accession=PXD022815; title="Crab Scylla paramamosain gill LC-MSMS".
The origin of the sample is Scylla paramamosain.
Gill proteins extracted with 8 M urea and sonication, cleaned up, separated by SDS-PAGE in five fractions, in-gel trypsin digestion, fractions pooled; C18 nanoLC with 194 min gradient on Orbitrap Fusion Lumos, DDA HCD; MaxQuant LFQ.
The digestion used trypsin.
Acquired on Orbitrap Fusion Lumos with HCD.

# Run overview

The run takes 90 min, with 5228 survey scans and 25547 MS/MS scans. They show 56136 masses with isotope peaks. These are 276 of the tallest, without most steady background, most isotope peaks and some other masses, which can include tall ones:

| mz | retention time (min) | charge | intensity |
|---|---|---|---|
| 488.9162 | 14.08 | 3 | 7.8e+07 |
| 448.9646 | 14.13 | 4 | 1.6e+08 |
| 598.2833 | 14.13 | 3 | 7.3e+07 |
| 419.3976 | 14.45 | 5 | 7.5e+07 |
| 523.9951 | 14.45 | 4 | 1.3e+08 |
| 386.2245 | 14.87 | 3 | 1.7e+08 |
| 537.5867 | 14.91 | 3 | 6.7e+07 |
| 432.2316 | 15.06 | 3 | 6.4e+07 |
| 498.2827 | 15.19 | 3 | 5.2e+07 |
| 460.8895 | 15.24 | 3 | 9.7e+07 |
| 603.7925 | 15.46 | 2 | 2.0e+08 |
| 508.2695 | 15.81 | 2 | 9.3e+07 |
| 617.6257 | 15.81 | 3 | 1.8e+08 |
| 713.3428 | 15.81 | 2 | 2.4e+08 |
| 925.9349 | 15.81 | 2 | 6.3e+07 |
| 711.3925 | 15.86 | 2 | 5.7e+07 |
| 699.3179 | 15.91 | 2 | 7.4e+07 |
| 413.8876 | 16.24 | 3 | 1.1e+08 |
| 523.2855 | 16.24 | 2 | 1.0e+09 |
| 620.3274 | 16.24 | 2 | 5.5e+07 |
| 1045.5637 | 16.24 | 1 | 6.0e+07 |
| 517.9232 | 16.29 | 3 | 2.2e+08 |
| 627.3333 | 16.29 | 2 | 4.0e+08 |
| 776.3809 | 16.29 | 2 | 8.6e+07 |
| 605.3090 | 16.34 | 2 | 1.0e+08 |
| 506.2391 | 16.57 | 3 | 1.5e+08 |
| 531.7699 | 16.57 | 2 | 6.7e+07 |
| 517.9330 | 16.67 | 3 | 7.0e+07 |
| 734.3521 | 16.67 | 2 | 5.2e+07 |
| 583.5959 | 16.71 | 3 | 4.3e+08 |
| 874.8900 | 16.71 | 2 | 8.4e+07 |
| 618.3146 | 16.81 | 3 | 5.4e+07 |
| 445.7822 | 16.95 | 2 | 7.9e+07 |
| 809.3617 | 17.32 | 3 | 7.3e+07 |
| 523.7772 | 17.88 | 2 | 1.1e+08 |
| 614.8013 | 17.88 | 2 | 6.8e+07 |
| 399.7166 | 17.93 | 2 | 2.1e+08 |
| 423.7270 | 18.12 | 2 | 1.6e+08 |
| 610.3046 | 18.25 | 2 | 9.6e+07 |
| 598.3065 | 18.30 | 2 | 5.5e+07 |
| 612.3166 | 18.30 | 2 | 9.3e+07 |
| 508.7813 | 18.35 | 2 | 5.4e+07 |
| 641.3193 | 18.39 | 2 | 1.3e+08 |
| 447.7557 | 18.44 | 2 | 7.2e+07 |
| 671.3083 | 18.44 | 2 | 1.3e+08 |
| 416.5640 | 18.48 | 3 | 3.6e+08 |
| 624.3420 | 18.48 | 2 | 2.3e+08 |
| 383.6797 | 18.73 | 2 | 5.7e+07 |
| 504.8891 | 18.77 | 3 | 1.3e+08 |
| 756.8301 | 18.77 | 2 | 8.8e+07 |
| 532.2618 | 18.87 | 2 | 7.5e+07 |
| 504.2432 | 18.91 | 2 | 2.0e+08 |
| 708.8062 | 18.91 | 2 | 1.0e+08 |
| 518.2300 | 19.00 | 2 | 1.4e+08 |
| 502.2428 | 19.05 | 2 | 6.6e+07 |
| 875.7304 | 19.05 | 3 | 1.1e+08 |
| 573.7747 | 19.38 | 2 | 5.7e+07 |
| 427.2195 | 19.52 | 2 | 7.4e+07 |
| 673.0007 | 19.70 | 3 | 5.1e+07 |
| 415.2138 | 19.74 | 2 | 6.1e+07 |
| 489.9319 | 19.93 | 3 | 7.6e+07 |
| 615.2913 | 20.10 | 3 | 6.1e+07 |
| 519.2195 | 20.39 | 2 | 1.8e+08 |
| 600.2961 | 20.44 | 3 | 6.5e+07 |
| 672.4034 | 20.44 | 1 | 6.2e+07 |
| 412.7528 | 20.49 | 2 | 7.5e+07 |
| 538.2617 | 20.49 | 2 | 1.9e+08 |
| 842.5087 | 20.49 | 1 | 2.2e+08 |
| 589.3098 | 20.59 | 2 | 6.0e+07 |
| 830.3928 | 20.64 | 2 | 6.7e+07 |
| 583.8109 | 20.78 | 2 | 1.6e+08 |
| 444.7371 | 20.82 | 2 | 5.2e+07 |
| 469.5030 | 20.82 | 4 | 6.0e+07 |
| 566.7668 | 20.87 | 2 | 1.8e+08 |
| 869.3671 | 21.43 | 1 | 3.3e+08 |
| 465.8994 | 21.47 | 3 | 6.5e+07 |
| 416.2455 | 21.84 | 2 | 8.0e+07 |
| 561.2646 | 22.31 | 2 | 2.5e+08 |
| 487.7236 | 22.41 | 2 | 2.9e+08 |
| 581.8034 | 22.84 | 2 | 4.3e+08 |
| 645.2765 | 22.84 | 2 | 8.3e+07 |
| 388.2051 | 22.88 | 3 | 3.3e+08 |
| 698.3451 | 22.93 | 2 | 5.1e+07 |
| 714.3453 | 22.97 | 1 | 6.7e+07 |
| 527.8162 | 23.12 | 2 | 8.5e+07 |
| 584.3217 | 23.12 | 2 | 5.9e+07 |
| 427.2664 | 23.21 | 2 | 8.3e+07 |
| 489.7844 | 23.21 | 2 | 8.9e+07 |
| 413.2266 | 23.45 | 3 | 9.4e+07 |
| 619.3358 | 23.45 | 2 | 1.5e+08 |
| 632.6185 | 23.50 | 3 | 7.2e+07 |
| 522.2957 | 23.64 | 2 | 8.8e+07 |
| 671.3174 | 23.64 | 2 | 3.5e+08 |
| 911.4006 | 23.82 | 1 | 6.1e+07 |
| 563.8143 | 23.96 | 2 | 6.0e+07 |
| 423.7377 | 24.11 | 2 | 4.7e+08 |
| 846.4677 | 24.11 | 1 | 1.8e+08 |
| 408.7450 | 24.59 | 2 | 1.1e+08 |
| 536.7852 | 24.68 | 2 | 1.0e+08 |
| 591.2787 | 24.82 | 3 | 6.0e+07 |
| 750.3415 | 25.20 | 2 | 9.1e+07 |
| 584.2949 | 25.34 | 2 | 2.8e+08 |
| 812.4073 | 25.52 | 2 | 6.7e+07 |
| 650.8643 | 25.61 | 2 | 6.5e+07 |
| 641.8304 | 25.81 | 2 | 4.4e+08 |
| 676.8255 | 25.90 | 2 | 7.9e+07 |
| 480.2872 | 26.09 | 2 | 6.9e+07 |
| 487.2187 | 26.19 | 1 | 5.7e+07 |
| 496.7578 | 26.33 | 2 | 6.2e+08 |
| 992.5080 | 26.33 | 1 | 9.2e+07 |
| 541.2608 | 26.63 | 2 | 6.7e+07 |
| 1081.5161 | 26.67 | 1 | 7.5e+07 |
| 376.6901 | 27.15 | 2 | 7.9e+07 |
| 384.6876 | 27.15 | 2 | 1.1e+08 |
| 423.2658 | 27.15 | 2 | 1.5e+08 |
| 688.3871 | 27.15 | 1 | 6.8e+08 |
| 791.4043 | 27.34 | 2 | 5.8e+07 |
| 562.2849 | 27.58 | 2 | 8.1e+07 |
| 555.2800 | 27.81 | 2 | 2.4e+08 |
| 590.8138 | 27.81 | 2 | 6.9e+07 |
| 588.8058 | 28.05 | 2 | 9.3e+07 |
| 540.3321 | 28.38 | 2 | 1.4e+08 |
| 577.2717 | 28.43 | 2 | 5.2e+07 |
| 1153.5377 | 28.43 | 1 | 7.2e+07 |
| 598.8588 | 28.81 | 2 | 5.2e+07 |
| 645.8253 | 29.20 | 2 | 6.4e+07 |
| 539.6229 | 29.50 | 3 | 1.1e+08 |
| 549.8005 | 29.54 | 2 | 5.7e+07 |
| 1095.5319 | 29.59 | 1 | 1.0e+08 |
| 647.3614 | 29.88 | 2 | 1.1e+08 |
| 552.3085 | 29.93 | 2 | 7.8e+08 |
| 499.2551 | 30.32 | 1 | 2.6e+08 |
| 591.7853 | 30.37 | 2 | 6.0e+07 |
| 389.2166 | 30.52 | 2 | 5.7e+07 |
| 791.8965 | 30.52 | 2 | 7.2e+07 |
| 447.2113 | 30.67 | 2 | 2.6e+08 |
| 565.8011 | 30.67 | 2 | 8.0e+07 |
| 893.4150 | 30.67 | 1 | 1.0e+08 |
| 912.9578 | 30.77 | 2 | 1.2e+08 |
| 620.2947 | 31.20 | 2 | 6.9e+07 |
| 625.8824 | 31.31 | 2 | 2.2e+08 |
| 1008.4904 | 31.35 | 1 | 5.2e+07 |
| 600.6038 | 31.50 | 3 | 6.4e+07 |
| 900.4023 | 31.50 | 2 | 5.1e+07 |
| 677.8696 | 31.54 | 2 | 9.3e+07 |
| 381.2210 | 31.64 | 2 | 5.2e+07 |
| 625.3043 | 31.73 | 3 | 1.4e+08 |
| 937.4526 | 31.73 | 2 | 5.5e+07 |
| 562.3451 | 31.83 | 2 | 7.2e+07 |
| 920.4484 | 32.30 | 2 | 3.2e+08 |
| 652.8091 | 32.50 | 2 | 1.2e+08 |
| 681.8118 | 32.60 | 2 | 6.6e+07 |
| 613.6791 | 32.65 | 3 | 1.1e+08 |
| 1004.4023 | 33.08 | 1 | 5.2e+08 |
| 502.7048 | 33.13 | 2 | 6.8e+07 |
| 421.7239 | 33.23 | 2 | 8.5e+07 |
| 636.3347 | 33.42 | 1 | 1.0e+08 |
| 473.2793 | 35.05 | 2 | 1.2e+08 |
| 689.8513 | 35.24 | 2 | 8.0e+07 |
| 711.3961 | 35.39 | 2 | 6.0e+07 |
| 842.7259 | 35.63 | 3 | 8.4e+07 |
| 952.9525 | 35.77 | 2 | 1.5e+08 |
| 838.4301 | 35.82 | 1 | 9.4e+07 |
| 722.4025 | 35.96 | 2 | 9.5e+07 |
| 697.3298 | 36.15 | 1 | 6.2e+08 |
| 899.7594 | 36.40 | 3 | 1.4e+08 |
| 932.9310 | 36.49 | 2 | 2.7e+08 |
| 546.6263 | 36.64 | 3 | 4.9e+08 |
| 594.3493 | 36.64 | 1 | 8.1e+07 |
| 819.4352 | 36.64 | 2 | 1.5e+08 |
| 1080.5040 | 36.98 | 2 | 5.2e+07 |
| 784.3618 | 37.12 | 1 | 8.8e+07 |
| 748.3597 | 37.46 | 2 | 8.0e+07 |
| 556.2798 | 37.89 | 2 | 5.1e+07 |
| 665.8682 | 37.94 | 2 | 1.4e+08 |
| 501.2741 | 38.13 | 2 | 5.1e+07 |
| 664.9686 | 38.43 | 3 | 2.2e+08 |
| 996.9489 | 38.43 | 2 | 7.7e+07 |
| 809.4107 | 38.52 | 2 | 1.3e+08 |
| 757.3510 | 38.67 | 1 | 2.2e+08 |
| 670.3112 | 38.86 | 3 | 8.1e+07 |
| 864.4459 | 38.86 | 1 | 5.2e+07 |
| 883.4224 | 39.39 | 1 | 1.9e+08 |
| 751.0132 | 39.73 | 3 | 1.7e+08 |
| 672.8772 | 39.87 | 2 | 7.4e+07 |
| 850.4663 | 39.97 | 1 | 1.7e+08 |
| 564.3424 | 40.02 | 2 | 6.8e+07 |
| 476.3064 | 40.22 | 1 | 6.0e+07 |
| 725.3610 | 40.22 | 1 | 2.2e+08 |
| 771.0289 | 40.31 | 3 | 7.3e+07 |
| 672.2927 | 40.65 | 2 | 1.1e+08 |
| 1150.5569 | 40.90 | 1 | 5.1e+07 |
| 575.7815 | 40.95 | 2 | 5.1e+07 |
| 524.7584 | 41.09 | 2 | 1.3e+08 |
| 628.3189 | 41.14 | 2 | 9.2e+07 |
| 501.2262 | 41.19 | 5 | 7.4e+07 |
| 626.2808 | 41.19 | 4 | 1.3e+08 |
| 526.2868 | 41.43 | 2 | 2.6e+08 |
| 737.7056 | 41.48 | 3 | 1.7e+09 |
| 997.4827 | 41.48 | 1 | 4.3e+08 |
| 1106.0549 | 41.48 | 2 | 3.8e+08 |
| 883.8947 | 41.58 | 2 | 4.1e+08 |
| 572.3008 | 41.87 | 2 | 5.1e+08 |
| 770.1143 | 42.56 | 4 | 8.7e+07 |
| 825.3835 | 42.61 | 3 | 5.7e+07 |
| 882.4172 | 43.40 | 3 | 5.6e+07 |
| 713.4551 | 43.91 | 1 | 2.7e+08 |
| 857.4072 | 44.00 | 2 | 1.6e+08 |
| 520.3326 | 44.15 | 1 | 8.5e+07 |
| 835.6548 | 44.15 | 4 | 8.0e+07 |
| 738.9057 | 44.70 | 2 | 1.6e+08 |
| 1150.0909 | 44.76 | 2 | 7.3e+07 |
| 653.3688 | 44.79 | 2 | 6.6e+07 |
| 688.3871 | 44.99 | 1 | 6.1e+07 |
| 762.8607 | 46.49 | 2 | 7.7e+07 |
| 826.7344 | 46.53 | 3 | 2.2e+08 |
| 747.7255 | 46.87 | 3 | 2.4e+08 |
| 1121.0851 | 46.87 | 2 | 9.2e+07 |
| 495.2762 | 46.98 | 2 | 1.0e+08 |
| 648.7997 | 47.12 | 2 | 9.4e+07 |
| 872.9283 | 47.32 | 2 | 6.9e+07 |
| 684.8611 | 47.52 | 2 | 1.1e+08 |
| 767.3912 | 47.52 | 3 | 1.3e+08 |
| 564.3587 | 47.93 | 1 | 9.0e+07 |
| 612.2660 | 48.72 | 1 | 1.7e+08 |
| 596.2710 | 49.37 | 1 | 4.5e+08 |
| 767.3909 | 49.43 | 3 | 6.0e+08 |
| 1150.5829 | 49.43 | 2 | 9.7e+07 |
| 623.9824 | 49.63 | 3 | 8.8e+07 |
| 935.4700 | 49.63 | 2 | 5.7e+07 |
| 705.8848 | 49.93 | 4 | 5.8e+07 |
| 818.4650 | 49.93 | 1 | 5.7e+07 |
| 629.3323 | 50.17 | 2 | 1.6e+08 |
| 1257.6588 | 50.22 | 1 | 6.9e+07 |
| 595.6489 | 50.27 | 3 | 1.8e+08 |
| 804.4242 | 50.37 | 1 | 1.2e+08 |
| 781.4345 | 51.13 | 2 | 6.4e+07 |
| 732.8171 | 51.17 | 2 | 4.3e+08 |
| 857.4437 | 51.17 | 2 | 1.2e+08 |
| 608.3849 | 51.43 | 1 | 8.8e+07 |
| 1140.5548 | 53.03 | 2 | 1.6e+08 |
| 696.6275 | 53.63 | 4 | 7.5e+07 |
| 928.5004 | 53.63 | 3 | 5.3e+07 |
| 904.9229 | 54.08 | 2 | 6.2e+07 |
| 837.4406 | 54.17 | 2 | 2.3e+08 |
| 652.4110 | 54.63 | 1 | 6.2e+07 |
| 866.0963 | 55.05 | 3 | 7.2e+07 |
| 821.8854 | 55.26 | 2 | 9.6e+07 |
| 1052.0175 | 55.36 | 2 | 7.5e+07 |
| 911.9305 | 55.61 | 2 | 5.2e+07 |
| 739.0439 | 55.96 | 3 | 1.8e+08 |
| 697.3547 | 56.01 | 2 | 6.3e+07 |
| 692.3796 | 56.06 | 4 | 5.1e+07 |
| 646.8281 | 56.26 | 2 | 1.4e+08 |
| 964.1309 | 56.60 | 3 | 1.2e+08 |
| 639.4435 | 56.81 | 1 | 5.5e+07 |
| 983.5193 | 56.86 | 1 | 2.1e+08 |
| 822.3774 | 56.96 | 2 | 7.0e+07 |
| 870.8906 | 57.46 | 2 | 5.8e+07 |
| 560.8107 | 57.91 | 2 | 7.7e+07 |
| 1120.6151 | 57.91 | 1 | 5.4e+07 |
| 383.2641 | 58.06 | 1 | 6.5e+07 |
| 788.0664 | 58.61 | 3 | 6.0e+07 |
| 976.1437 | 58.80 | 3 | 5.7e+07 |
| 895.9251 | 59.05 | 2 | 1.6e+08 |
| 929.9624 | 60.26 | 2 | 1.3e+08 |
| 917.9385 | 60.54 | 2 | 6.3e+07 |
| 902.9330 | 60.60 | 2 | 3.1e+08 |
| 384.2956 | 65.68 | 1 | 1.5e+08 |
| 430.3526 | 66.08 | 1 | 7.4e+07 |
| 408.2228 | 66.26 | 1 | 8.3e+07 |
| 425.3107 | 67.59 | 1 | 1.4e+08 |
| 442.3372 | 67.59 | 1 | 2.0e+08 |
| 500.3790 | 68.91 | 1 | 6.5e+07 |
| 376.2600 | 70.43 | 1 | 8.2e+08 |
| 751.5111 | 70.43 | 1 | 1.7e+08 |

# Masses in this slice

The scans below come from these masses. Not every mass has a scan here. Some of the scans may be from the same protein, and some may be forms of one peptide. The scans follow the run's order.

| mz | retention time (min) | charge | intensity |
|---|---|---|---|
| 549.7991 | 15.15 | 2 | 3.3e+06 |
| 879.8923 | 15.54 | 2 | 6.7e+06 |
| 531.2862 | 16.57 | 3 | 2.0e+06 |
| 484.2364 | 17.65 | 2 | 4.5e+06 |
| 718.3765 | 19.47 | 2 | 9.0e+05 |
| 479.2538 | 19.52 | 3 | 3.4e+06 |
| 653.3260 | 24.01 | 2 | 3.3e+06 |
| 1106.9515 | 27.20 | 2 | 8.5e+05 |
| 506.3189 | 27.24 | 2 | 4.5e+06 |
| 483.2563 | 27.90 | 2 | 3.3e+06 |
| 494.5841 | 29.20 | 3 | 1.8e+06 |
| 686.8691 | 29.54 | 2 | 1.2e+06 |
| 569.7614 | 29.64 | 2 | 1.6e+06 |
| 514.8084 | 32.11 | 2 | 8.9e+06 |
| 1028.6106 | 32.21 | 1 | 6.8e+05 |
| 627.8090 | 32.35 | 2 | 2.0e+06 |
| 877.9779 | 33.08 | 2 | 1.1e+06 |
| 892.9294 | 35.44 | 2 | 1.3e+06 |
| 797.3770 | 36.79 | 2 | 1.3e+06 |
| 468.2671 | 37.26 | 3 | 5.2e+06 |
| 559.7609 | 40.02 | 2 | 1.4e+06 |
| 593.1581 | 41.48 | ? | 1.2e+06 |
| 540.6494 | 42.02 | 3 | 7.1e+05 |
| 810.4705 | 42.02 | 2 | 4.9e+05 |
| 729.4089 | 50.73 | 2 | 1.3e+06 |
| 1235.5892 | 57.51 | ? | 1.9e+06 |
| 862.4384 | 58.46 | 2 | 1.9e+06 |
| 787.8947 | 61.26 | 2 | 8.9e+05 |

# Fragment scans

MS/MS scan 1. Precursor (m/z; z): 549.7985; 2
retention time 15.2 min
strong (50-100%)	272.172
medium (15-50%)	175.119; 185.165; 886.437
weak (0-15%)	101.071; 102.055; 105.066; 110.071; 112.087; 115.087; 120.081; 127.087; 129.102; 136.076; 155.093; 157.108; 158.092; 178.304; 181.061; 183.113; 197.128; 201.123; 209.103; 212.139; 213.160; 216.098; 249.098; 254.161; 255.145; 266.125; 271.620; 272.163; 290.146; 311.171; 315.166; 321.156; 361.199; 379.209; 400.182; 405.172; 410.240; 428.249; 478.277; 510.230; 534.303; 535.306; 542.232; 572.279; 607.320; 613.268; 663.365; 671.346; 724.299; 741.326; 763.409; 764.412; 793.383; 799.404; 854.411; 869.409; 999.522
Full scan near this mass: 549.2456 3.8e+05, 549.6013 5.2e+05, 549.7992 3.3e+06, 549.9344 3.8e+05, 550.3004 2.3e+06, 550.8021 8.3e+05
Interpretation: VISQVNADPR 99%
From: SMB domain-containing protein (O3P69_007354, A0AAW0V5N7)
Assignments: 175.119 (y1), 272.172 (y2), 572.279 (y5), 671.346 (y6), 799.404 (y7), 886.437 (y8), 999.522 (y9), 213.160 (b2), 428.249 (b4), 157.108 (y1-H2O), 158.092 (y1-NH3), 254.161 (y2-H2O), 255.145 (y2-NH3), 869.409 (y8-NH3), 410.240 (b4-H2O), 185.165 (a2), 183.113 (IS-H2O internal), 201.123 (IS internal), 216.098 (SQ internal), 315.166 (SQV internal), 400.182 (VNAD internal), 101.071 (imm(Q)), 112.087 (imm(R-NH3))
Likely interfering peptide: HQLVEADIQAHDDR, 3+, precursor 549.60. Ions: 266.125 (b2), 290.146 (y2), 379.209 (b3), 405.172 (y3), 478.277 (b4), 542.232 (y4), 607.320 (b5), 613.268 (y5), 741.326 (y6), 793.383 (b7), 854.411 (y7)

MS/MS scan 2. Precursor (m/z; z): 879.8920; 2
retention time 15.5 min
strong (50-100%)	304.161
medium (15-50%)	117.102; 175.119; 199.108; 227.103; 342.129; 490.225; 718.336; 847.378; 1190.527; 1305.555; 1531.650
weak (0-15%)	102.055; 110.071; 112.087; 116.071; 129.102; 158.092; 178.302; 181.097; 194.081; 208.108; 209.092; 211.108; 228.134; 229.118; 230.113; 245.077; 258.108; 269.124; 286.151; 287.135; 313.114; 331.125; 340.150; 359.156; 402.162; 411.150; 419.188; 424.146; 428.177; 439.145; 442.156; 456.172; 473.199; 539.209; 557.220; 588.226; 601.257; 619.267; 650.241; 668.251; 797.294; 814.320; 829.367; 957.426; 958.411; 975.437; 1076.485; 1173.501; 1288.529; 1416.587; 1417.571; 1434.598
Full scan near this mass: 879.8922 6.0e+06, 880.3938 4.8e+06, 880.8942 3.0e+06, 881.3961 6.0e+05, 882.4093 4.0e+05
Interpretation: VQPEDNTQEVEADER 99%
From: Calpain-B (O3P69_006344, A0AAW0U279)
Assignments: 175.119 (y1), 304.161 (y2), 419.188 (y3), 490.225 (y4), 619.267 (y5), 718.336 (y6), 847.378 (y7), 975.437 (y8), 1076.485 (y9), 1190.527 (y10), 1305.555 (y11), 1434.598 (y12), 1531.650 (y13), 228.134 (b2), 158.092 (y1-NH3), 286.151 (y2-H2O), 287.135 (y2-NH3), 402.162 (y3-NH3), 473.199 (y4-NH3), 601.257 (y5-H2O), 829.367 (y7-H2O), 957.426 (y8-H2O), 958.411 (y8-NH3), 1173.501 (y10-NH3), 1288.529 (y11-NH3), 1416.587 (y12-H2O), 1417.571 (y12-NH3), 211.108 (b2-NH3), 199.108 (PE-CO internal), 209.092 (PE-H2O internal), 227.103 (PE internal), 229.118 (EV internal), 230.113 (TQ internal), 245.077 (ED internal), 258.108 (QE internal), 313.114 (DNT-H2O internal), 331.125 (DNT internal), 342.129 (PED internal), 359.156 (TQE internal), 456.172 (PEDN internal), 557.220 (PEDNT internal), 102.055 (imm(E)), 112.087 (imm(R-NH3))

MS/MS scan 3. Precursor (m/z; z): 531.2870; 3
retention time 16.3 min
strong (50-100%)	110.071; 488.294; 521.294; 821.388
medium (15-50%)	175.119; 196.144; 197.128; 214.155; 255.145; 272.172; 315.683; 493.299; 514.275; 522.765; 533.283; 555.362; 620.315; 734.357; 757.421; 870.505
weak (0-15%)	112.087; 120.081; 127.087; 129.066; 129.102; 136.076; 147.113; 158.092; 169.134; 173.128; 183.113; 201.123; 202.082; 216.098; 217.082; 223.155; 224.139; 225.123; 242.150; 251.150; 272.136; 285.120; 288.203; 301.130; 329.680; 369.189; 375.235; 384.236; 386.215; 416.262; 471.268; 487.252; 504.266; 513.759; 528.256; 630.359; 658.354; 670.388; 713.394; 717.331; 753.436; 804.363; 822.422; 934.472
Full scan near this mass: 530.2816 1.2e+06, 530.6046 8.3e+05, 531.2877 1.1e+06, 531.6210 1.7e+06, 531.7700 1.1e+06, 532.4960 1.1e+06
Interpretation: RLNHHISDALM(+15.99)LR 99%
From: Calpain-B (O3P69_006344, A0AAW0U279)
Assignments: 175.119 (y1), 288.203 (y2), 384.236 (b3), 521.294 (b4), 658.354 (b5), 329.680 (b5++), 487.252 (b8++), 522.765 (b9++), 158.092 (y1-NH3), 555.362 (y5-CH4SO), 670.388 (y6-CH4SO), 757.421 (y7-CH4SO), 870.505 (y8-CH4SO), 127.087 (b2-NH3++), 504.266 (b4-NH3), 493.299 (a4), 630.359 (a5), 110.071 (imm(H)), 112.087 (imm(R-NH3))

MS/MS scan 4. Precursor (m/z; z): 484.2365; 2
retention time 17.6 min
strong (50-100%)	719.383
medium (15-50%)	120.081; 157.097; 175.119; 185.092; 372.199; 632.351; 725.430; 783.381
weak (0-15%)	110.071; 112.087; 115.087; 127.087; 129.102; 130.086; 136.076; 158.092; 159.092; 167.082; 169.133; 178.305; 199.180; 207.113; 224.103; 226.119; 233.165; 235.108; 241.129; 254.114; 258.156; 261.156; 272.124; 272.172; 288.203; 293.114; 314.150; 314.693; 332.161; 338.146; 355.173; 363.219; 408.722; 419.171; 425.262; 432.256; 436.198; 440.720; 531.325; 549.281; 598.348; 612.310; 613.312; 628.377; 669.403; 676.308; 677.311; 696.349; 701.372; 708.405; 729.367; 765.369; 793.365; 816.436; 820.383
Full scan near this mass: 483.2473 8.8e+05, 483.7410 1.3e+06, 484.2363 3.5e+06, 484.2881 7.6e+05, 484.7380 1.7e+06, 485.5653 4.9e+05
Interpretation: SPSFINM(+15.99)R 99%
From: Calpain-B (O3P69_006344, A0AAW0U279)
Assignments: 175.119 (y1), 436.198 (y3), 549.281 (y4), 696.349 (y5), 783.381 (y6), 440.720 (y7++), 185.092 (b2), 272.124 (b3), 158.092 (y1-NH3), 258.156 (y2-CH4SO), 372.199 (y3-CH4SO), 419.171 (y3-NH3), 632.351 (y5-CH4SO), 719.383 (y6-CH4SO), 765.369 (y6-H2O), 816.436 (y7-CH4SO), 408.722 (y7-CH4SO++), 167.082 (b2-H2O), 254.114 (b3-H2O), 157.097 (a2), 314.150 (PSF-H2O internal), 332.161 (PSF internal), 112.087 (imm(R-NH3)), 120.081 (imm(F))

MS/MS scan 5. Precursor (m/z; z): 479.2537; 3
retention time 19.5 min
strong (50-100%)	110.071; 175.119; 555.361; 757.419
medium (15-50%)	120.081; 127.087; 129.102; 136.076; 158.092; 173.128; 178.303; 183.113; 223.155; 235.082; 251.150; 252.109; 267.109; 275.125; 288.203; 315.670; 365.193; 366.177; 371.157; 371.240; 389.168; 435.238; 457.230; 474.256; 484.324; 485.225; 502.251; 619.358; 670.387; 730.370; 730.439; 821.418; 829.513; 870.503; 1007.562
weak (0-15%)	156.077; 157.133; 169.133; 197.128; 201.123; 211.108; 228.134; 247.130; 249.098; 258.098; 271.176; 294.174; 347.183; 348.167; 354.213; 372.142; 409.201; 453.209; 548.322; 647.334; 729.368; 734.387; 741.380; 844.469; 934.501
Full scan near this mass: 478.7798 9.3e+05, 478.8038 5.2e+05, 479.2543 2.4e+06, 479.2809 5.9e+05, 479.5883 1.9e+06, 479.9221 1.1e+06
Compared with scan 3, the neutral mass is about 156.10 Da lighter. The peaks in common include that scan's y1 and y2. Shifted by that mass, divided by the ion's charge: that scan's b3 to 228.134 (b2 here), b4 to 365.193 (b3 here), b5 to 502.251 (b4 here), b8++ to 409.201 (b7++ here).
Interpretation: LNHHISDALM(+15.99)LR 99%
From: Calpain-B (O3P69_006344, A0AAW0U279)
Assignments: 175.119 (y1), 288.203 (y2), 435.238 (y3), 548.322 (y4), 619.358 (y5), 734.387 (y6), 821.418 (y7), 934.501 (y8), 228.134 (b2), 365.193 (b3), 502.251 (b4), 409.201 (b7++), 158.092 (y1-NH3), 271.176 (y2-NH3), 371.240 (y3-CH4SO), 484.324 (y4-CH4SO), 555.361 (y5-CH4SO), 670.387 (y6-CH4SO), 757.419 (y7-CH4SO), 870.503 (y8-CH4SO), 1007.562 (y9-CH4SO), 211.108 (b2-NH3), 347.183 (b3-H2O), 348.167 (b3-NH3), 485.225 (b4-NH3), 474.256 (a4), 389.168 (NHH internal), 453.209 (HISD internal), 110.071 (imm(H))

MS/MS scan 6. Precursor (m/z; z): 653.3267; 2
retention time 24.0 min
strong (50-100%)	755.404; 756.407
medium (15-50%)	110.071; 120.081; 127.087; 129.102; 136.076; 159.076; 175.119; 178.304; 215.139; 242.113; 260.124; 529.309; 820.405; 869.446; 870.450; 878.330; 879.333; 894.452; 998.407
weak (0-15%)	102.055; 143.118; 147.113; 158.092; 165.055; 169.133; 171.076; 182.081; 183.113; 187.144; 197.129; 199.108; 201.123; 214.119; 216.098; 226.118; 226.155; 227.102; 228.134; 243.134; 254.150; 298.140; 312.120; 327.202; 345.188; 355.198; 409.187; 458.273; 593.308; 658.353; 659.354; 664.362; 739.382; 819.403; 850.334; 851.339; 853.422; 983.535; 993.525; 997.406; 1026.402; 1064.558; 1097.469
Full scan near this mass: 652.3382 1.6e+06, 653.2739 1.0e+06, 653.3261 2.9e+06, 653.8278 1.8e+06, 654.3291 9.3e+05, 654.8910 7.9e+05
Interpretation: TGTLNPEALSM(+15.99)R 90%
From: SMB domain-containing protein (O3P69_007354, A0AAW0V5N7)
Assignments: 175.119 (y1), 409.187 (y3), 593.308 (y5), 819.403 (y7), 159.076 (b2), 260.124 (b3), 158.092 (y1-NH3), 345.188 (y3-CH4SO), 458.273 (y4-CH4SO), 529.309 (y5-CH4SO), 658.353 (y6-CH4SO), 755.404 (y7-CH4SO), 869.446 (y8-CH4SO), 242.113 (b3-H2O), 355.198 (b4-H2O), 102.055 (imm(E))

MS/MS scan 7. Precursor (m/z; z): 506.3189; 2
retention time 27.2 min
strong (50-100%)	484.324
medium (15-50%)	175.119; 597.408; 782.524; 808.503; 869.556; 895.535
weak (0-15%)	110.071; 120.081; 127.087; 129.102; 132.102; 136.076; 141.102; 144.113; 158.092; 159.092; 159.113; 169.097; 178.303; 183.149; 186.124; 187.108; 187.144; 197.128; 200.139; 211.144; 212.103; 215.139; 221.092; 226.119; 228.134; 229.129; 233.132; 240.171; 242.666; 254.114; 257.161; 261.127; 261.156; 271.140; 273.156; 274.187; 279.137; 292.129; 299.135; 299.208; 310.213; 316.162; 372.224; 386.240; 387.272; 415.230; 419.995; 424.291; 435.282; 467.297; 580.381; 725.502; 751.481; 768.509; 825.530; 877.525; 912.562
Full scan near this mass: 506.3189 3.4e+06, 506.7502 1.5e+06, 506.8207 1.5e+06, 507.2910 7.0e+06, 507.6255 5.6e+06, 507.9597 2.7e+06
Interpretation: VSGK(+43.01)IPLVR 90%
From: Calpain-B (O3P69_006344, A0AAW0U279)
Assignments: 175.119 (y1), 274.187 (y2), 387.272 (y3), 484.324 (y4), 242.666 (y4++), 597.408 (y5), 299.208 (y5++), 768.509 (y6), 825.530 (y7), 912.562 (y8), 187.108 (b2), 415.230 (b4), 158.092 (y1-NH3), 257.161 (y2-NH3), 467.297 (y4-NH3), 580.381 (y5-NH3), 751.481 (y6-NH3), 808.503 (y7-NH3), 895.535 (y8-NH3), 169.097 (b2-H2O), 226.119 (b3-H2O), 159.113 (a2), 183.149 (IP-CO internal), 211.144 (IP internal), 229.129 (GK(+43.01) internal), 310.213 (PLV internal), 316.162 (SGK(+43.01) internal)

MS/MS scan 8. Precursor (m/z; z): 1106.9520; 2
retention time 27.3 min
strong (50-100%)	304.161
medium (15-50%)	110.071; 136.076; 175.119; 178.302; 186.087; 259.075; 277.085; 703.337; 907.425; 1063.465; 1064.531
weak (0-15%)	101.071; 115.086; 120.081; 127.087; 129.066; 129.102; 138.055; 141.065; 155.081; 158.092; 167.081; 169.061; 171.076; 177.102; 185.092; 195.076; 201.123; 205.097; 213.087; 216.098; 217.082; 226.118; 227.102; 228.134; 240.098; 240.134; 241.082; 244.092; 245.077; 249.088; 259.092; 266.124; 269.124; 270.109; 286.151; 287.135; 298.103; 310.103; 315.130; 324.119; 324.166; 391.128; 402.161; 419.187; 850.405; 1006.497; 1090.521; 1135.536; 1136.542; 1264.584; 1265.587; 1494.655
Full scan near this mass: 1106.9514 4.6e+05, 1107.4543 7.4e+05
Interpretation: ANEM(+15.99)EENDEEVGFGQVDER 99%
From: Calpain-B (O3P69_006344, A0AAW0U279)
Assignments: 175.119 (y1), 304.161 (y2), 419.187 (y3), 703.337 (y6), 850.405 (y7), 907.425 (y8), 1006.497 (y9), 1135.536 (y10), 1264.584 (y11), 186.087 (b2), 315.130 (b3), 286.151 (y2-H2O), 402.161 (y3-NH3), 169.061 (b2-NH3), 298.103 (b3-NH3), 158.092 (a2), 287.135 (a3), 177.102 (GF-CO internal), 205.097 (GF internal), 216.098 (NE-CO internal), 217.082 (DE-CO internal), 228.134 (QV internal), 241.082 (EE-H2O internal), 244.092 (NE internal), 245.077 (DE internal), 249.088 (EM(+15.99)-CO internal), 259.075 (EM(+15.99)-H2O internal), 259.092 (EE internal), 277.085 (EM(+15.99) internal), 391.128 (NEM(+15.99) internal), 101.071 (imm(Q)), 120.081 (imm(F)), 1136.542 (y10 M+1), 1265.587 (y11 M+1)

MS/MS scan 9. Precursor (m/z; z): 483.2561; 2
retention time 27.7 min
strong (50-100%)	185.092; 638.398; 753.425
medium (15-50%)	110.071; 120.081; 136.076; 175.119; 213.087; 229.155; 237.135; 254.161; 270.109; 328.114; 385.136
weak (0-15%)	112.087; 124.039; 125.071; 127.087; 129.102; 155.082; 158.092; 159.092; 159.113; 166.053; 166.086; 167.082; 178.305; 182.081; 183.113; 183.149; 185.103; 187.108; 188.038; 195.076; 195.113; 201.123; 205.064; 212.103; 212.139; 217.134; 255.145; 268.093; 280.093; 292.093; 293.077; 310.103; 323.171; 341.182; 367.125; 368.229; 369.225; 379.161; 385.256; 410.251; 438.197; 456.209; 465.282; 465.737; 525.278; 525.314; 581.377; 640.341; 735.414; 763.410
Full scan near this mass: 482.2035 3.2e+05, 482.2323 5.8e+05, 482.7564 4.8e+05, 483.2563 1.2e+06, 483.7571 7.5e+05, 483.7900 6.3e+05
Interpretation: DPDGVPRPL 99%
From: Calpain-B (O3P69_006344, A0AAW0U279)
Assignments: 229.155 (y2), 385.256 (y3), 581.377 (y5), 638.398 (y6), 753.425 (y7), 213.087 (b2), 328.114 (b3), 385.136 (b4), 368.229 (y3-NH3), 465.282 (y4-NH3), 735.414 (y7-H2O), 195.076 (b2-H2O), 310.103 (b3-H2O), 367.125 (b4-H2O), 185.092 (a2), 254.161 (PR internal), 270.109 (PDG internal), 410.251 (GVPR internal), 112.087 (imm(R-NH3))

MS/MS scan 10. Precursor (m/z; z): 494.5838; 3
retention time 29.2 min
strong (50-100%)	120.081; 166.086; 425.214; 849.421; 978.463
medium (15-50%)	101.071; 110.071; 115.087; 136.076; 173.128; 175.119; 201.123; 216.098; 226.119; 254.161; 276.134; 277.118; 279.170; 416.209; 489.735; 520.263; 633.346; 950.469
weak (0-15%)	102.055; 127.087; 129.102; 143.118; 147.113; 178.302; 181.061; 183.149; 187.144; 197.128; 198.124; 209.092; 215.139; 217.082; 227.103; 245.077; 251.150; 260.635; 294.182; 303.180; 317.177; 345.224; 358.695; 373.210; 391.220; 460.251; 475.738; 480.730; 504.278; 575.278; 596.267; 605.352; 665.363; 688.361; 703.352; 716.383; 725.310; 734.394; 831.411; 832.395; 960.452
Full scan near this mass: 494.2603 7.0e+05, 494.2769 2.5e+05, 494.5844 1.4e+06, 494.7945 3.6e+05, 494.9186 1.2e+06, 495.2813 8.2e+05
Interpretation: RPHEITDEPQLF 99%
From: Calpain-B (O3P69_006344, A0AAW0U279)
Assignments: 166.086 (y1), 279.170 (y2), 504.278 (y4), 254.161 (b2), 391.220 (b3), 520.263 (b4), 260.635 (b4++), 633.346 (b5), 317.177 (b5++), 734.394 (b6), 849.421 (b7), 425.214 (b7++), 978.463 (b8), 489.735 (b8++), 373.210 (b3-H2O), 716.383 (b6-H2O), 358.695 (b6-H2O++), 831.411 (b7-H2O), 832.395 (b7-NH3), 416.209 (b7-H2O++), 960.452 (b8-H2O), 480.730 (b8-H2O++), 605.352 (a5), 950.469 (a8), 187.144 (IT-CO internal), 197.128 (IT-H2O internal), 198.124 (PQ-CO internal), 209.092 (EP-H2O internal), 215.139 (IT internal), 217.082 (TD internal), 226.119 (PQ internal), 227.103 (EP internal), 245.077 (DE internal), 101.071 (imm(Q)), 102.055 (imm(E)), 110.071 (imm(H)), 120.081 (imm(F))

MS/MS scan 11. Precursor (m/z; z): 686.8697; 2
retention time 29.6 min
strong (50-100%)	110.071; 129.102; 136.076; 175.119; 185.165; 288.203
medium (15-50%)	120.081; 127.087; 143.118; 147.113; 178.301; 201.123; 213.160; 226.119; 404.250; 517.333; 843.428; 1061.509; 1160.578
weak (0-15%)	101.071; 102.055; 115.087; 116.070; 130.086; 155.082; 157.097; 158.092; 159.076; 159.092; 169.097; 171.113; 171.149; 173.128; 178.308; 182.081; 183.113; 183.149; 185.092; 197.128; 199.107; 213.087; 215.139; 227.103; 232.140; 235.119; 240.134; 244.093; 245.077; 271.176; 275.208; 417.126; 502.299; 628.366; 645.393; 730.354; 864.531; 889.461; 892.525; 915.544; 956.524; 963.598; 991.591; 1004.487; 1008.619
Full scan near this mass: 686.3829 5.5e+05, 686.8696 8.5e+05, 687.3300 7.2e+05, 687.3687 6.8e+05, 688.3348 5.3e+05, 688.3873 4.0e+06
Interpretation: LVVGDEDQLGTVK 99%
From: Laminin subunit alpha-1 (O3P69_010092, A0AAW0SQ18)
Assignments: 147.113 (y1), 404.250 (y4), 517.333 (y5), 645.393 (y6), 889.461 (y8), 1004.487 (y9), 1061.509 (y10), 1160.578 (y11), 213.160 (b2), 129.102 (y1-H2O), 130.086 (y1-NH3), 628.366 (y6-NH3), 185.165 (a2), 417.126 (GDED internal), 101.071 (imm(Q)), 102.055 (imm(E))

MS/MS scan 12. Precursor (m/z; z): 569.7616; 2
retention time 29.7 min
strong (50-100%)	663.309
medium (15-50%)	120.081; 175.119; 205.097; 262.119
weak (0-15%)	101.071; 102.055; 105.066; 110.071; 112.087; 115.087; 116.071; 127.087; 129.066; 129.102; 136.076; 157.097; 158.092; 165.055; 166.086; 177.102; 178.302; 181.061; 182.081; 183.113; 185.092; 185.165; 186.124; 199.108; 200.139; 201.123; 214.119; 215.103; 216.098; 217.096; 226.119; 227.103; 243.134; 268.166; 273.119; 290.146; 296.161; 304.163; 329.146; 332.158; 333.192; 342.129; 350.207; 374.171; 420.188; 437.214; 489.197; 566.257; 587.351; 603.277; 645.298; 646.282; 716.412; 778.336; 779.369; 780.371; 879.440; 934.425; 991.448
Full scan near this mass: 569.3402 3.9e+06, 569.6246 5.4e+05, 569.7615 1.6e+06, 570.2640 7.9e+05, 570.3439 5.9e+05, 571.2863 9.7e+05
Interpretation: FGGVDPEFDR 99%
From: Laminin subunit alpha-1 (O3P69_010092, A0AAW0SQ18)
Assignments: 175.119 (y1), 290.146 (y2), 437.214 (y3), 566.257 (y4), 663.309 (y5), 332.158 (y5++), 778.336 (y6), 934.425 (y8), 991.448 (y9), 205.097 (b2), 262.119 (b3), 158.092 (y1-NH3), 273.119 (y2-NH3), 420.188 (y3-NH3), 645.298 (y5-H2O), 646.282 (y5-NH3), 177.102 (a2), 129.102 (GV-CO internal), 157.097 (GV internal), 199.108 (PE-CO internal), 214.119 (GGV internal), 215.103 (VD internal), 227.103 (PE internal), 329.146 (GGVD internal), 342.129 (DPE internal), 374.171 (PEF internal), 489.197 (DPEF internal), 102.055 (imm(E)), 112.087 (imm(R-NH3)), 120.081 (imm(F))

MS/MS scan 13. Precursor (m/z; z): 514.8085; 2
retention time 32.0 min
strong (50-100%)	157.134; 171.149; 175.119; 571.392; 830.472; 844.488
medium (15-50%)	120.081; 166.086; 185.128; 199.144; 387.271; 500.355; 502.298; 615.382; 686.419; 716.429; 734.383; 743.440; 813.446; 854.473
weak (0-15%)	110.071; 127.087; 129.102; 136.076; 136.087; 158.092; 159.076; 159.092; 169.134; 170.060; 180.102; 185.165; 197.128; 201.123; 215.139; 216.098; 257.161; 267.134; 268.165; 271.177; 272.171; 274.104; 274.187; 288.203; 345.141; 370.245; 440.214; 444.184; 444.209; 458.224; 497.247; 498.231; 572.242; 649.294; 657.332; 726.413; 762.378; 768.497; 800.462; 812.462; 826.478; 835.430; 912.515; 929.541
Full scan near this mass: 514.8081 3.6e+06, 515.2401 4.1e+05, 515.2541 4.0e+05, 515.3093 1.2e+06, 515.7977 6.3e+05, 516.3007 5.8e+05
Interpretation: VVNTLDVLR 99%
From: PLAC domain-containing protein (O3P69_012109, A0AAW0TC49)
Assignments: 175.119 (y1), 288.203 (y2), 387.271 (y3), 502.298 (y4), 615.382 (y5), 716.429 (y6), 830.472 (y7), 929.541 (y8), 199.144 (b2), 158.092 (y1-NH3), 271.177 (y2-NH3), 370.245 (y3-NH3), 812.462 (y7-H2O), 813.446 (y7-NH3), 912.515 (y8-NH3), 171.149 (a2), 444.209 (NTLD internal)

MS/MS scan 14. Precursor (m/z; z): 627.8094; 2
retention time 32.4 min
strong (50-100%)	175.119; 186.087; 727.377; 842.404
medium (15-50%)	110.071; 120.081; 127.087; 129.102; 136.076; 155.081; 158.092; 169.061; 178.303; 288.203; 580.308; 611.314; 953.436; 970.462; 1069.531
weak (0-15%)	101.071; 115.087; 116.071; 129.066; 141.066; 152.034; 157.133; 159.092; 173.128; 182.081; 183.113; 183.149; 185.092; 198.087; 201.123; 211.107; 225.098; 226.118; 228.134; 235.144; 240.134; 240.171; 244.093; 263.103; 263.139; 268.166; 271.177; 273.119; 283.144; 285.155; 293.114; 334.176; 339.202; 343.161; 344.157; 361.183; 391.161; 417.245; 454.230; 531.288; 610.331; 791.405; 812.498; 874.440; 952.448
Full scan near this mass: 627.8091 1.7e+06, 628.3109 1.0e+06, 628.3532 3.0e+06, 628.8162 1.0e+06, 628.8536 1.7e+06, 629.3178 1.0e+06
Interpretation: GQVQDFYELR 99%
From: Calpain-B (O3P69_006344, A0AAW0U279)
Assignments: 175.119 (y1), 288.203 (y2), 417.245 (y3), 580.308 (y4), 727.377 (y5), 842.404 (y6), 970.462 (y7), 1069.531 (y8), 186.087 (b2), 285.155 (b3), 271.177 (y2-NH3), 952.448 (y7-H2O), 953.436 (y7-NH3), 169.061 (b2-NH3), 158.092 (a2), 228.134 (QV internal), 244.093 (QD internal), 263.103 (DF internal), 293.114 (YE internal), 343.161 (VQD internal), 391.161 (QDF internal), 101.071 (imm(Q)), 120.081 (imm(F)), 136.076 (imm(Y))

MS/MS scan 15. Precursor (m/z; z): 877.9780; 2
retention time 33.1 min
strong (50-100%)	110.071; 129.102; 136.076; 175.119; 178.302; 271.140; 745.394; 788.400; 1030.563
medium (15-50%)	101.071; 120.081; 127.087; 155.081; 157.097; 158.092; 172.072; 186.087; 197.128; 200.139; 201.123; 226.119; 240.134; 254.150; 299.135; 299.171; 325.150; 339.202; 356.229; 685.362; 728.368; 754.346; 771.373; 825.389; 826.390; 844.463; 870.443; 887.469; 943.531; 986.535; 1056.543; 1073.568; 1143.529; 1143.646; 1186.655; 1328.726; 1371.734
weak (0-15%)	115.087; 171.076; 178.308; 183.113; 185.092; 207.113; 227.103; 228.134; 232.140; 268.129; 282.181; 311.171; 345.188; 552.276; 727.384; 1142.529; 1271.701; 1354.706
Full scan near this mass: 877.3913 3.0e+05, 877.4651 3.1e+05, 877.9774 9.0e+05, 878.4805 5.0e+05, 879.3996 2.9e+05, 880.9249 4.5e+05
Interpretation: VGNIGQLSVVPSNSK(+43.01)GR 80%
From: Laminin subunit alpha-1 (O3P69_010092, A0AAW0SQ18), if the peptide is right
Assignments: 175.119 (y1), 232.140 (y2), 788.400 (y7), 887.469 (y8), 986.535 (y9), 1073.568 (y10), 1186.655 (y11), 1371.734 (y13), 157.097 (b2), 271.140 (b3), 158.092 (y1-NH3), 771.373 (y7-NH3), 870.443 (y8-NH3), 1056.543 (y10-NH3), 1354.706 (y13-NH3), 552.276 (b6-NH3), 129.102 (a2), 299.135 (PSN internal), 299.171 (IGQ internal), 101.071 (imm(Q))

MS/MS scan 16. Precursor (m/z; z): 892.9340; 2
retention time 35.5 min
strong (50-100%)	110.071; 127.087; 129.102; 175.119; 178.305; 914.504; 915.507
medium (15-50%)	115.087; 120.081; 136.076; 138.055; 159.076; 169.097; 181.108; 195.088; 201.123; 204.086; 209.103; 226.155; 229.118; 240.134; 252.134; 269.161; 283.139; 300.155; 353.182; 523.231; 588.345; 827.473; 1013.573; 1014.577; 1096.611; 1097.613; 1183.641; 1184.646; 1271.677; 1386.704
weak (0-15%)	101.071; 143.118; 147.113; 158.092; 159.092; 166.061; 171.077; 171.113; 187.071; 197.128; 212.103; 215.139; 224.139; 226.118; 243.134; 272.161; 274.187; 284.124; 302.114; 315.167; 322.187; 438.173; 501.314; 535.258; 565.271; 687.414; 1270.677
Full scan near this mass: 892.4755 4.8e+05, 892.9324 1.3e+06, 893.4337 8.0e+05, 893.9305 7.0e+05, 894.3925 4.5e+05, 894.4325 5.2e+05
Interpretation: TGLDSSM(+15.99)VSGM(+15.99)VSNIVR 70%
From: Calpain-B (O3P69_006344, A0AAW0U279), if the peptide is right
Assignments: 175.119 (y1), 274.187 (y2), 501.314 (y4), 588.345 (y5), 687.414 (y6), 159.076 (b2), 272.161 (b3), 158.092 (y1-NH3), 827.473 (y8-CH4SO), 914.504 (y9-CH4SO), 1013.573 (y10-CH4SO), 915.507 (y9-CH4SO M+1)

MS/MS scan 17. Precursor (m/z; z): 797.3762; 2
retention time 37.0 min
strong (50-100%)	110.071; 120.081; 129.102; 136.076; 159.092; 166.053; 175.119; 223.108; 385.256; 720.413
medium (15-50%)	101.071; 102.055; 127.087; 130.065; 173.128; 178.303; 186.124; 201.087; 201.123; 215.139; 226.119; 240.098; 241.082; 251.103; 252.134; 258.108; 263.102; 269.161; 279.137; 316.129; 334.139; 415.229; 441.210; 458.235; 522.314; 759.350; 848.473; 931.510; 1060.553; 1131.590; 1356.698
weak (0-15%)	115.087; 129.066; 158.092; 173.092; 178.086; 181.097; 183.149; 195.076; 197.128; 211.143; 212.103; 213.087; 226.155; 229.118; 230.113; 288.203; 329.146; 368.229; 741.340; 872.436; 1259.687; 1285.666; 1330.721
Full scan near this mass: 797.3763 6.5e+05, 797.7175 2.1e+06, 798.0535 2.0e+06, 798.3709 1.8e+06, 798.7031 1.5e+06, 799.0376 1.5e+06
Interpretation: ISGKEEDIQWEIM(+15.99) 70%
From: SMB domain-containing protein (O3P69_007354, A0AAW0V5N7), if the peptide is right
Assignments: 166.053 (y1), 279.137 (y2), 201.123 (b2), 759.350 (b7), 872.436 (b8), 215.139 (y2-CH4SO), 368.229 (b4-H2O), 741.340 (b7-H2O), 173.128 (a2), 101.071 (imm(Q)), 102.055 (imm(E)), 159.092 (imm(W))

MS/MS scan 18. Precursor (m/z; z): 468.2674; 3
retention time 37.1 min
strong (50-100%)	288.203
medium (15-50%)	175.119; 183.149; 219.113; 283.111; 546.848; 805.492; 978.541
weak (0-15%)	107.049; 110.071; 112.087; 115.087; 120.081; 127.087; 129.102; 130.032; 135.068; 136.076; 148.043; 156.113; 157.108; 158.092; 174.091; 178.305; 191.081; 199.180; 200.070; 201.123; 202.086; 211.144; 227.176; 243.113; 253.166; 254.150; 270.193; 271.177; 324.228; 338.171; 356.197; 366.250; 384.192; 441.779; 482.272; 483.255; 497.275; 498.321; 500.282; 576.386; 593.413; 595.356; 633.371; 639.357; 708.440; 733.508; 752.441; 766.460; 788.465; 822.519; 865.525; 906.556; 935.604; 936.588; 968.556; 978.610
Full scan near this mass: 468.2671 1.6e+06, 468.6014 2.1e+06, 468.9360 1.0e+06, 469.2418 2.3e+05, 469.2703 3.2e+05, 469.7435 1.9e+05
Interpretation: M(+15.99)YPILLRPDLR 99%
From: SMB domain-containing protein (O3P69_007354, A0AAW0V5N7)
Assignments: 175.119 (y1), 288.203 (y2), 500.282 (y4), 441.779 (y7++), 498.321 (y8++), 546.848 (y9++), 157.108 (y1-H2O), 158.092 (y1-NH3), 270.193 (y2-H2O), 271.177 (y2-NH3), 482.272 (y4-H2O), 483.255 (y4-NH3), 639.357 (y5-NH3), 752.441 (y6-NH3), 865.525 (y7-NH3), 978.610 (y8-NH3), 283.111 (a2), 183.149 (PI-CO internal), 199.180 (IL-CO internal), 211.144 (PI internal), 227.176 (IL internal), 324.228 (PIL internal), 593.413 (PILLR internal), 112.087 (imm(R-NH3)), 136.076 (imm(Y))

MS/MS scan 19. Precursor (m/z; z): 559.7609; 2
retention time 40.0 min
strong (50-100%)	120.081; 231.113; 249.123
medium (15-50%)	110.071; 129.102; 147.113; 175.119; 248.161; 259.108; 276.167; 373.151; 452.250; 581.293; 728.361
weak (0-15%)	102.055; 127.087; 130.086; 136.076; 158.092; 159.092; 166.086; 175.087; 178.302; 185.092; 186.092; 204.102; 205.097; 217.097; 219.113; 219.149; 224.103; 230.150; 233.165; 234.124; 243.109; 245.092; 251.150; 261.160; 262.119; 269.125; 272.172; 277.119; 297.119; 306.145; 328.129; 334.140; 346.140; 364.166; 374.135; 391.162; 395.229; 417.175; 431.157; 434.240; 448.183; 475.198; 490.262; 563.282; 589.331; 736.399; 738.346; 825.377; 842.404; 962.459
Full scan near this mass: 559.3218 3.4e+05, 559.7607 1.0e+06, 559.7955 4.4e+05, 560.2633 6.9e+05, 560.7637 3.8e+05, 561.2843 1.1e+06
Interpretation: EFNFEGFTK 99%
From: Calpain-B (O3P69_006344, A0AAW0U279)
Assignments: 147.113 (y1), 248.161 (y2), 395.229 (y3), 452.250 (y4), 581.293 (y5), 728.361 (y6), 842.404 (y7), 277.119 (b2), 391.162 (b3), 129.102 (y1-H2O), 130.086 (y1-NH3), 230.150 (y2-H2O), 434.240 (y4-H2O), 563.282 (y5-H2O), 825.377 (y7-NH3), 259.108 (b2-H2O), 373.151 (b3-H2O), 374.135 (b3-NH3), 102.055 (a1), 249.123 (a2), 205.097 (GF internal), 234.124 (FN-CO internal), 262.119 (FN internal), 306.145 (GFT internal), 334.140 (FEG internal), 448.183 (NFEG internal), 120.081 (imm(F))

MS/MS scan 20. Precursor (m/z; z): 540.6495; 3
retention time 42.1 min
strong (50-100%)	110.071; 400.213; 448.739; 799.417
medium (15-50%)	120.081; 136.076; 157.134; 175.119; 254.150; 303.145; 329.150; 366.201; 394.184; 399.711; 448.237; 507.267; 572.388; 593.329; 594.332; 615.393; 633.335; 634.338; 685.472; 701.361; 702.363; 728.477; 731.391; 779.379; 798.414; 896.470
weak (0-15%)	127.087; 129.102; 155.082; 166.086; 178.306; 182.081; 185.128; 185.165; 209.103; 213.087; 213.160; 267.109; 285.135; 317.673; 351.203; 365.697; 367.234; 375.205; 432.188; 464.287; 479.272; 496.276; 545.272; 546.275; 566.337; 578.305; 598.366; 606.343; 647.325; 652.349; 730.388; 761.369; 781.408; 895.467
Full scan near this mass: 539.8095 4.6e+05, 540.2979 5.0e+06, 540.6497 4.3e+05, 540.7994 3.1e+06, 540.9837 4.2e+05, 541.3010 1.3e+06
Interpretation: HAGGAIASNIIGK(+43.01)IVR 90%
From: Calpain-B (O3P69_006344, A0AAW0U279)
Assignments: 175.119 (y1), 615.393 (y5), 728.477 (y6), 209.103 (b2), 394.184 (b5), 507.267 (b6), 578.305 (b7), 779.379 (b9), 598.366 (y5-NH3), 647.325 (b8-H2O), 761.369 (b9-H2O), 479.272 (a6), 110.071 (imm(H))

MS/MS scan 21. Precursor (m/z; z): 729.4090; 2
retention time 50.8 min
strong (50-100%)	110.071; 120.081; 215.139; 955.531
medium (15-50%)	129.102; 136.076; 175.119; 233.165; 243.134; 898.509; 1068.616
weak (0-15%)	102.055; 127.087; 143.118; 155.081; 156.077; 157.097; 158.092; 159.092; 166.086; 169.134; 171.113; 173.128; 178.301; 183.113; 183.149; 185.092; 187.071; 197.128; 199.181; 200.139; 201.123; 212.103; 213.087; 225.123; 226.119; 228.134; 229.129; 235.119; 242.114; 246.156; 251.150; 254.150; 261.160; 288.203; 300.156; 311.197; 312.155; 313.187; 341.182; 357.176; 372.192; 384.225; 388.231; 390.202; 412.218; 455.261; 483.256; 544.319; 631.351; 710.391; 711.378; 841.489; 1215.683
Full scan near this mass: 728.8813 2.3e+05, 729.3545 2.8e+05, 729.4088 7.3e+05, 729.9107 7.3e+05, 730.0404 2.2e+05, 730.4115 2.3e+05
Interpretation: ELFLGGLPSGVAAAR 99%
From: Laminin subunit alpha-1 (O3P69_010092, A0AAW0SQ18)
Assignments: 175.119 (y1), 246.156 (y2), 388.231 (y4), 544.319 (y6), 631.351 (y7), 841.489 (y9), 898.509 (y10), 955.531 (y11), 1068.616 (y12), 1215.683 (y13), 243.134 (b2), 390.202 (b3), 158.092 (y1-NH3), 229.129 (y2-NH3), 710.391 (y8-H2O), 711.378 (y8-NH3), 225.123 (b2-H2O), 372.192 (b3-H2O), 102.055 (a1), 215.139 (a2), 129.102 (GV-CO internal), 143.118 (LG-CO internal), 157.097 (GV internal), 171.113 (LG internal), 185.092 (PS internal), 228.134 (LGG internal), 233.165 (LF-CO internal), 242.114 (PSG internal), 261.160 (LF internal), 313.187 (VAAA internal), 341.182 (PSGV internal), 412.218 (PSGVA internal), 483.256 (PSGVAA internal), 120.081 (imm(F))

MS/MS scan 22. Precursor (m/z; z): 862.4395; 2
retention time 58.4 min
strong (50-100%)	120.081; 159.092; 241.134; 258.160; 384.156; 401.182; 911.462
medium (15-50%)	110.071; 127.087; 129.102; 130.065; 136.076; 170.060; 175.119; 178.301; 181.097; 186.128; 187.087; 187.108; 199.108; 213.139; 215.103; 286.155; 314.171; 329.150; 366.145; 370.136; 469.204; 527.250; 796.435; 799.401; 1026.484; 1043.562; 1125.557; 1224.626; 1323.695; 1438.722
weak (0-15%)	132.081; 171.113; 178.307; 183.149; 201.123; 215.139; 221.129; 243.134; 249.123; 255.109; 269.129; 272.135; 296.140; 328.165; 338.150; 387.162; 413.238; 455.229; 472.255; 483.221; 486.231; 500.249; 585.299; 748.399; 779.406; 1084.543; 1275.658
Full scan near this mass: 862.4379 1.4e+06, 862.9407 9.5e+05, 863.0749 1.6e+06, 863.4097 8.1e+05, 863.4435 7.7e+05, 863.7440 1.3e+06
Interpretation: WVDVVVDDRLPTFY 99%
From: Calpain-B (O3P69_006344, A0AAW0U279)
Assignments: 329.150 (y2), 527.250 (y4), 796.435 (y6), 911.462 (y7), 1026.484 (y8), 1125.557 (y9), 1224.626 (y10), 1323.695 (y11), 1438.722 (y12), 286.155 (b2), 401.182 (b3), 500.249 (b4), 1084.543 (b9), 779.406 (y6-NH3), 258.160 (a2), 472.255 (a4), 171.113 (PT-CO internal), 181.097 (PT-H2O internal), 187.108 (VD-CO internal), 199.108 (PT internal), 215.103 (VD internal), 221.129 (TF-CO internal), 249.123 (TF internal), 272.135 (DR internal), 314.171 (VDV internal), 387.162 (DDR internal), 413.238 (VDVV internal), 486.231 (VDDR internal), 120.081 (imm(F)), 136.076 (imm(Y)), 159.092 (imm(W))

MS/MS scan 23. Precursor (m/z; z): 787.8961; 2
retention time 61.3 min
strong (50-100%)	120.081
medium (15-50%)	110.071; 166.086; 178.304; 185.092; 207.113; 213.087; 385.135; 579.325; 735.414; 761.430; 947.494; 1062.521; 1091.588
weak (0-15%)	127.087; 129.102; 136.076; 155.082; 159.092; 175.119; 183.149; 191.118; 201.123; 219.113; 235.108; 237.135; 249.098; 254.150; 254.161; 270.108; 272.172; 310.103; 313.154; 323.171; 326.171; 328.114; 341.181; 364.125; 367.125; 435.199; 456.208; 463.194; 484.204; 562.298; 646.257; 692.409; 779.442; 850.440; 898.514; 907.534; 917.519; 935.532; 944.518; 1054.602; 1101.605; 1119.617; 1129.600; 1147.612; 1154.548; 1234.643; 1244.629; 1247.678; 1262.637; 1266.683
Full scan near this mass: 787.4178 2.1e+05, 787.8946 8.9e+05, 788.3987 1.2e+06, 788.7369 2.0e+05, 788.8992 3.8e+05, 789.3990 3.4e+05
Compared with scan 9, this peptide measures about 609.28 Da heavier. Recurring here: scan 9's b2, b3 and b4. Moved by the same mass: scan 9's y6 to 1247.678 (y11 here).
Interpretation: DPDGVPRPLDLSFF 99%
From: Calpain-B (O3P69_006344, A0AAW0U279)
Assignments: 166.086 (y1), 313.154 (y2), 1091.588 (y9), 1247.678 (y11), 213.087 (b2), 328.114 (b3), 385.135 (b4), 484.204 (b5), 947.494 (b9), 1062.521 (b10), 1262.637 (b12), 310.103 (b3-H2O), 367.125 (b4-H2O), 1244.629 (b12-H2O), 185.092 (a2), 456.208 (a5), 1234.643 (a12), 201.123 (LS internal), 207.113 (SF-CO internal), 235.108 (SF internal), 254.150 (GVP internal), 254.161 (PR internal), 270.108 (PDG internal), 326.171 (PLD internal), 579.325 (PRPLD internal), 692.409 (PRPLDL internal), 120.081 (imm(F))

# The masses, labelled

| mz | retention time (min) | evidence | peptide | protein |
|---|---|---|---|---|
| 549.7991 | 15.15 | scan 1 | VISQVNADPR | SMB domain-containing protein (A0AAW0V5N7) |
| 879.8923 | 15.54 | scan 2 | VQPEDNTQEVEADER | Calpain-B (A0AAW0U279) |
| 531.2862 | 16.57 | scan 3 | RLNHHISDALM(+15.99)LR | Calpain-B (A0AAW0U279) |
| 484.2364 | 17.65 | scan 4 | SPSFINM(+15.99)R | Calpain-B (A0AAW0U279) |
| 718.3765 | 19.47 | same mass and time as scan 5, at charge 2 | LNHHISDALM(+15.99)LR | Calpain-B (A0AAW0U279) |
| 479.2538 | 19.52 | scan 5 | LNHHISDALM(+15.99)LR | Calpain-B (A0AAW0U279) |
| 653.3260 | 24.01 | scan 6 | TGTLNPEALSM(+15.99)R | SMB domain-containing protein (A0AAW0V5N7) |
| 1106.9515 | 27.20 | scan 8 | ANEM(+15.99)EENDEEVGFGQVDER | Calpain-B (A0AAW0U279) |
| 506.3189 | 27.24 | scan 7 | VSGK(+43.01)IPLVR | Calpain-B (A0AAW0U279) |
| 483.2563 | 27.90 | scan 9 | DPDGVPRPL | Calpain-B (A0AAW0U279) |
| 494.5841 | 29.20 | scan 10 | RPHEITDEPQLF | Calpain-B (A0AAW0U279) |
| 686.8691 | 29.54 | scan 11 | LVVGDEDQLGTVK | Laminin subunit alpha-1 (A0AAW0SQ18) |
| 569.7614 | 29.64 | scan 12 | FGGVDPEFDR | Laminin subunit alpha-1 (A0AAW0SQ18) |
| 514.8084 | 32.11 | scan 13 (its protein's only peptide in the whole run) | VVNTLDVLR | PLAC domain-containing protein (A0AAW0TC49) (rests on one peptide) |
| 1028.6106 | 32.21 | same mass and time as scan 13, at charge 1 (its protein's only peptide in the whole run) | VVNTLDVLR | PLAC domain-containing protein (A0AAW0TC49) (rests on one peptide) |
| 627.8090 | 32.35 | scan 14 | GQVQDFYELR | Calpain-B (A0AAW0U279) |
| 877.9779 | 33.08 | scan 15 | VGNIGQLSVVPSNSK(+43.01)GR (uncertain) | Laminin subunit alpha-1 (A0AAW0SQ18), if the peptide is right |
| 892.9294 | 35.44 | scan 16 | TGLDSSM(+15.99)VSGM(+15.99)VSNIVR (uncertain) | Calpain-B (A0AAW0U279), if the peptide is right |
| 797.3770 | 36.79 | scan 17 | ISGKEEDIQWEIM(+15.99) (uncertain) | SMB domain-containing protein (A0AAW0V5N7), if the peptide is right |
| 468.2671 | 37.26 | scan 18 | M(+15.99)YPILLRPDLR | SMB domain-containing protein (A0AAW0V5N7) |
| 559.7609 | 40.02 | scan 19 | EFNFEGFTK | Calpain-B (A0AAW0U279) |
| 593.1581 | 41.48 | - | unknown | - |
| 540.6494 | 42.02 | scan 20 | HAGGAIASNIIGK(+43.01)IVR | Calpain-B (A0AAW0U279) |
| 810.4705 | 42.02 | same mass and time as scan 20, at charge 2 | HAGGAIASNIIGK(+43.01)IVR | Calpain-B (A0AAW0U279) |
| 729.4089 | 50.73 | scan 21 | ELFLGGLPSGVAAAR | Laminin subunit alpha-1 (A0AAW0SQ18) |
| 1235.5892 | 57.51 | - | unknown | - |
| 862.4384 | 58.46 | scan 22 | WVDVVVDDRLPTFY | Calpain-B (A0AAW0U279) |
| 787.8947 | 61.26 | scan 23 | DPDGVPRPLDLSFF | Calpain-B (A0AAW0U279) |

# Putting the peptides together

- Scans 1, 6 and 18: 3 peptides of SMB domain-containing protein (O3P69_007354, A0AAW0V5N7). These scans cover residues 154-163 and 188-210 of its 486 residues. Scan 17 may belong here too.
- Scans 2, 3, 4, 5, 7, 8, 9, 10, 14, 19, 20, 22 and 23: 13 peptides of Calpain-B (O3P69_006344, A0AAW0U279). These scans cover residues 426-441, 523-532, 568-579, 640-653, 769-777, 937-950, 959-966, 1003-1036, 1067-1075 and 1138-1150 of its 1202 residues. Scan 16 may belong here too.
- Scans 11, 12 and 21: 3 peptides of Laminin subunit alpha-1 (O3P69_010092, A0AAW0SQ18). These scans cover residues 1590-1602, 1616-1625 and 2032-2046 of its 2272 residues. Scan 15 may belong here too.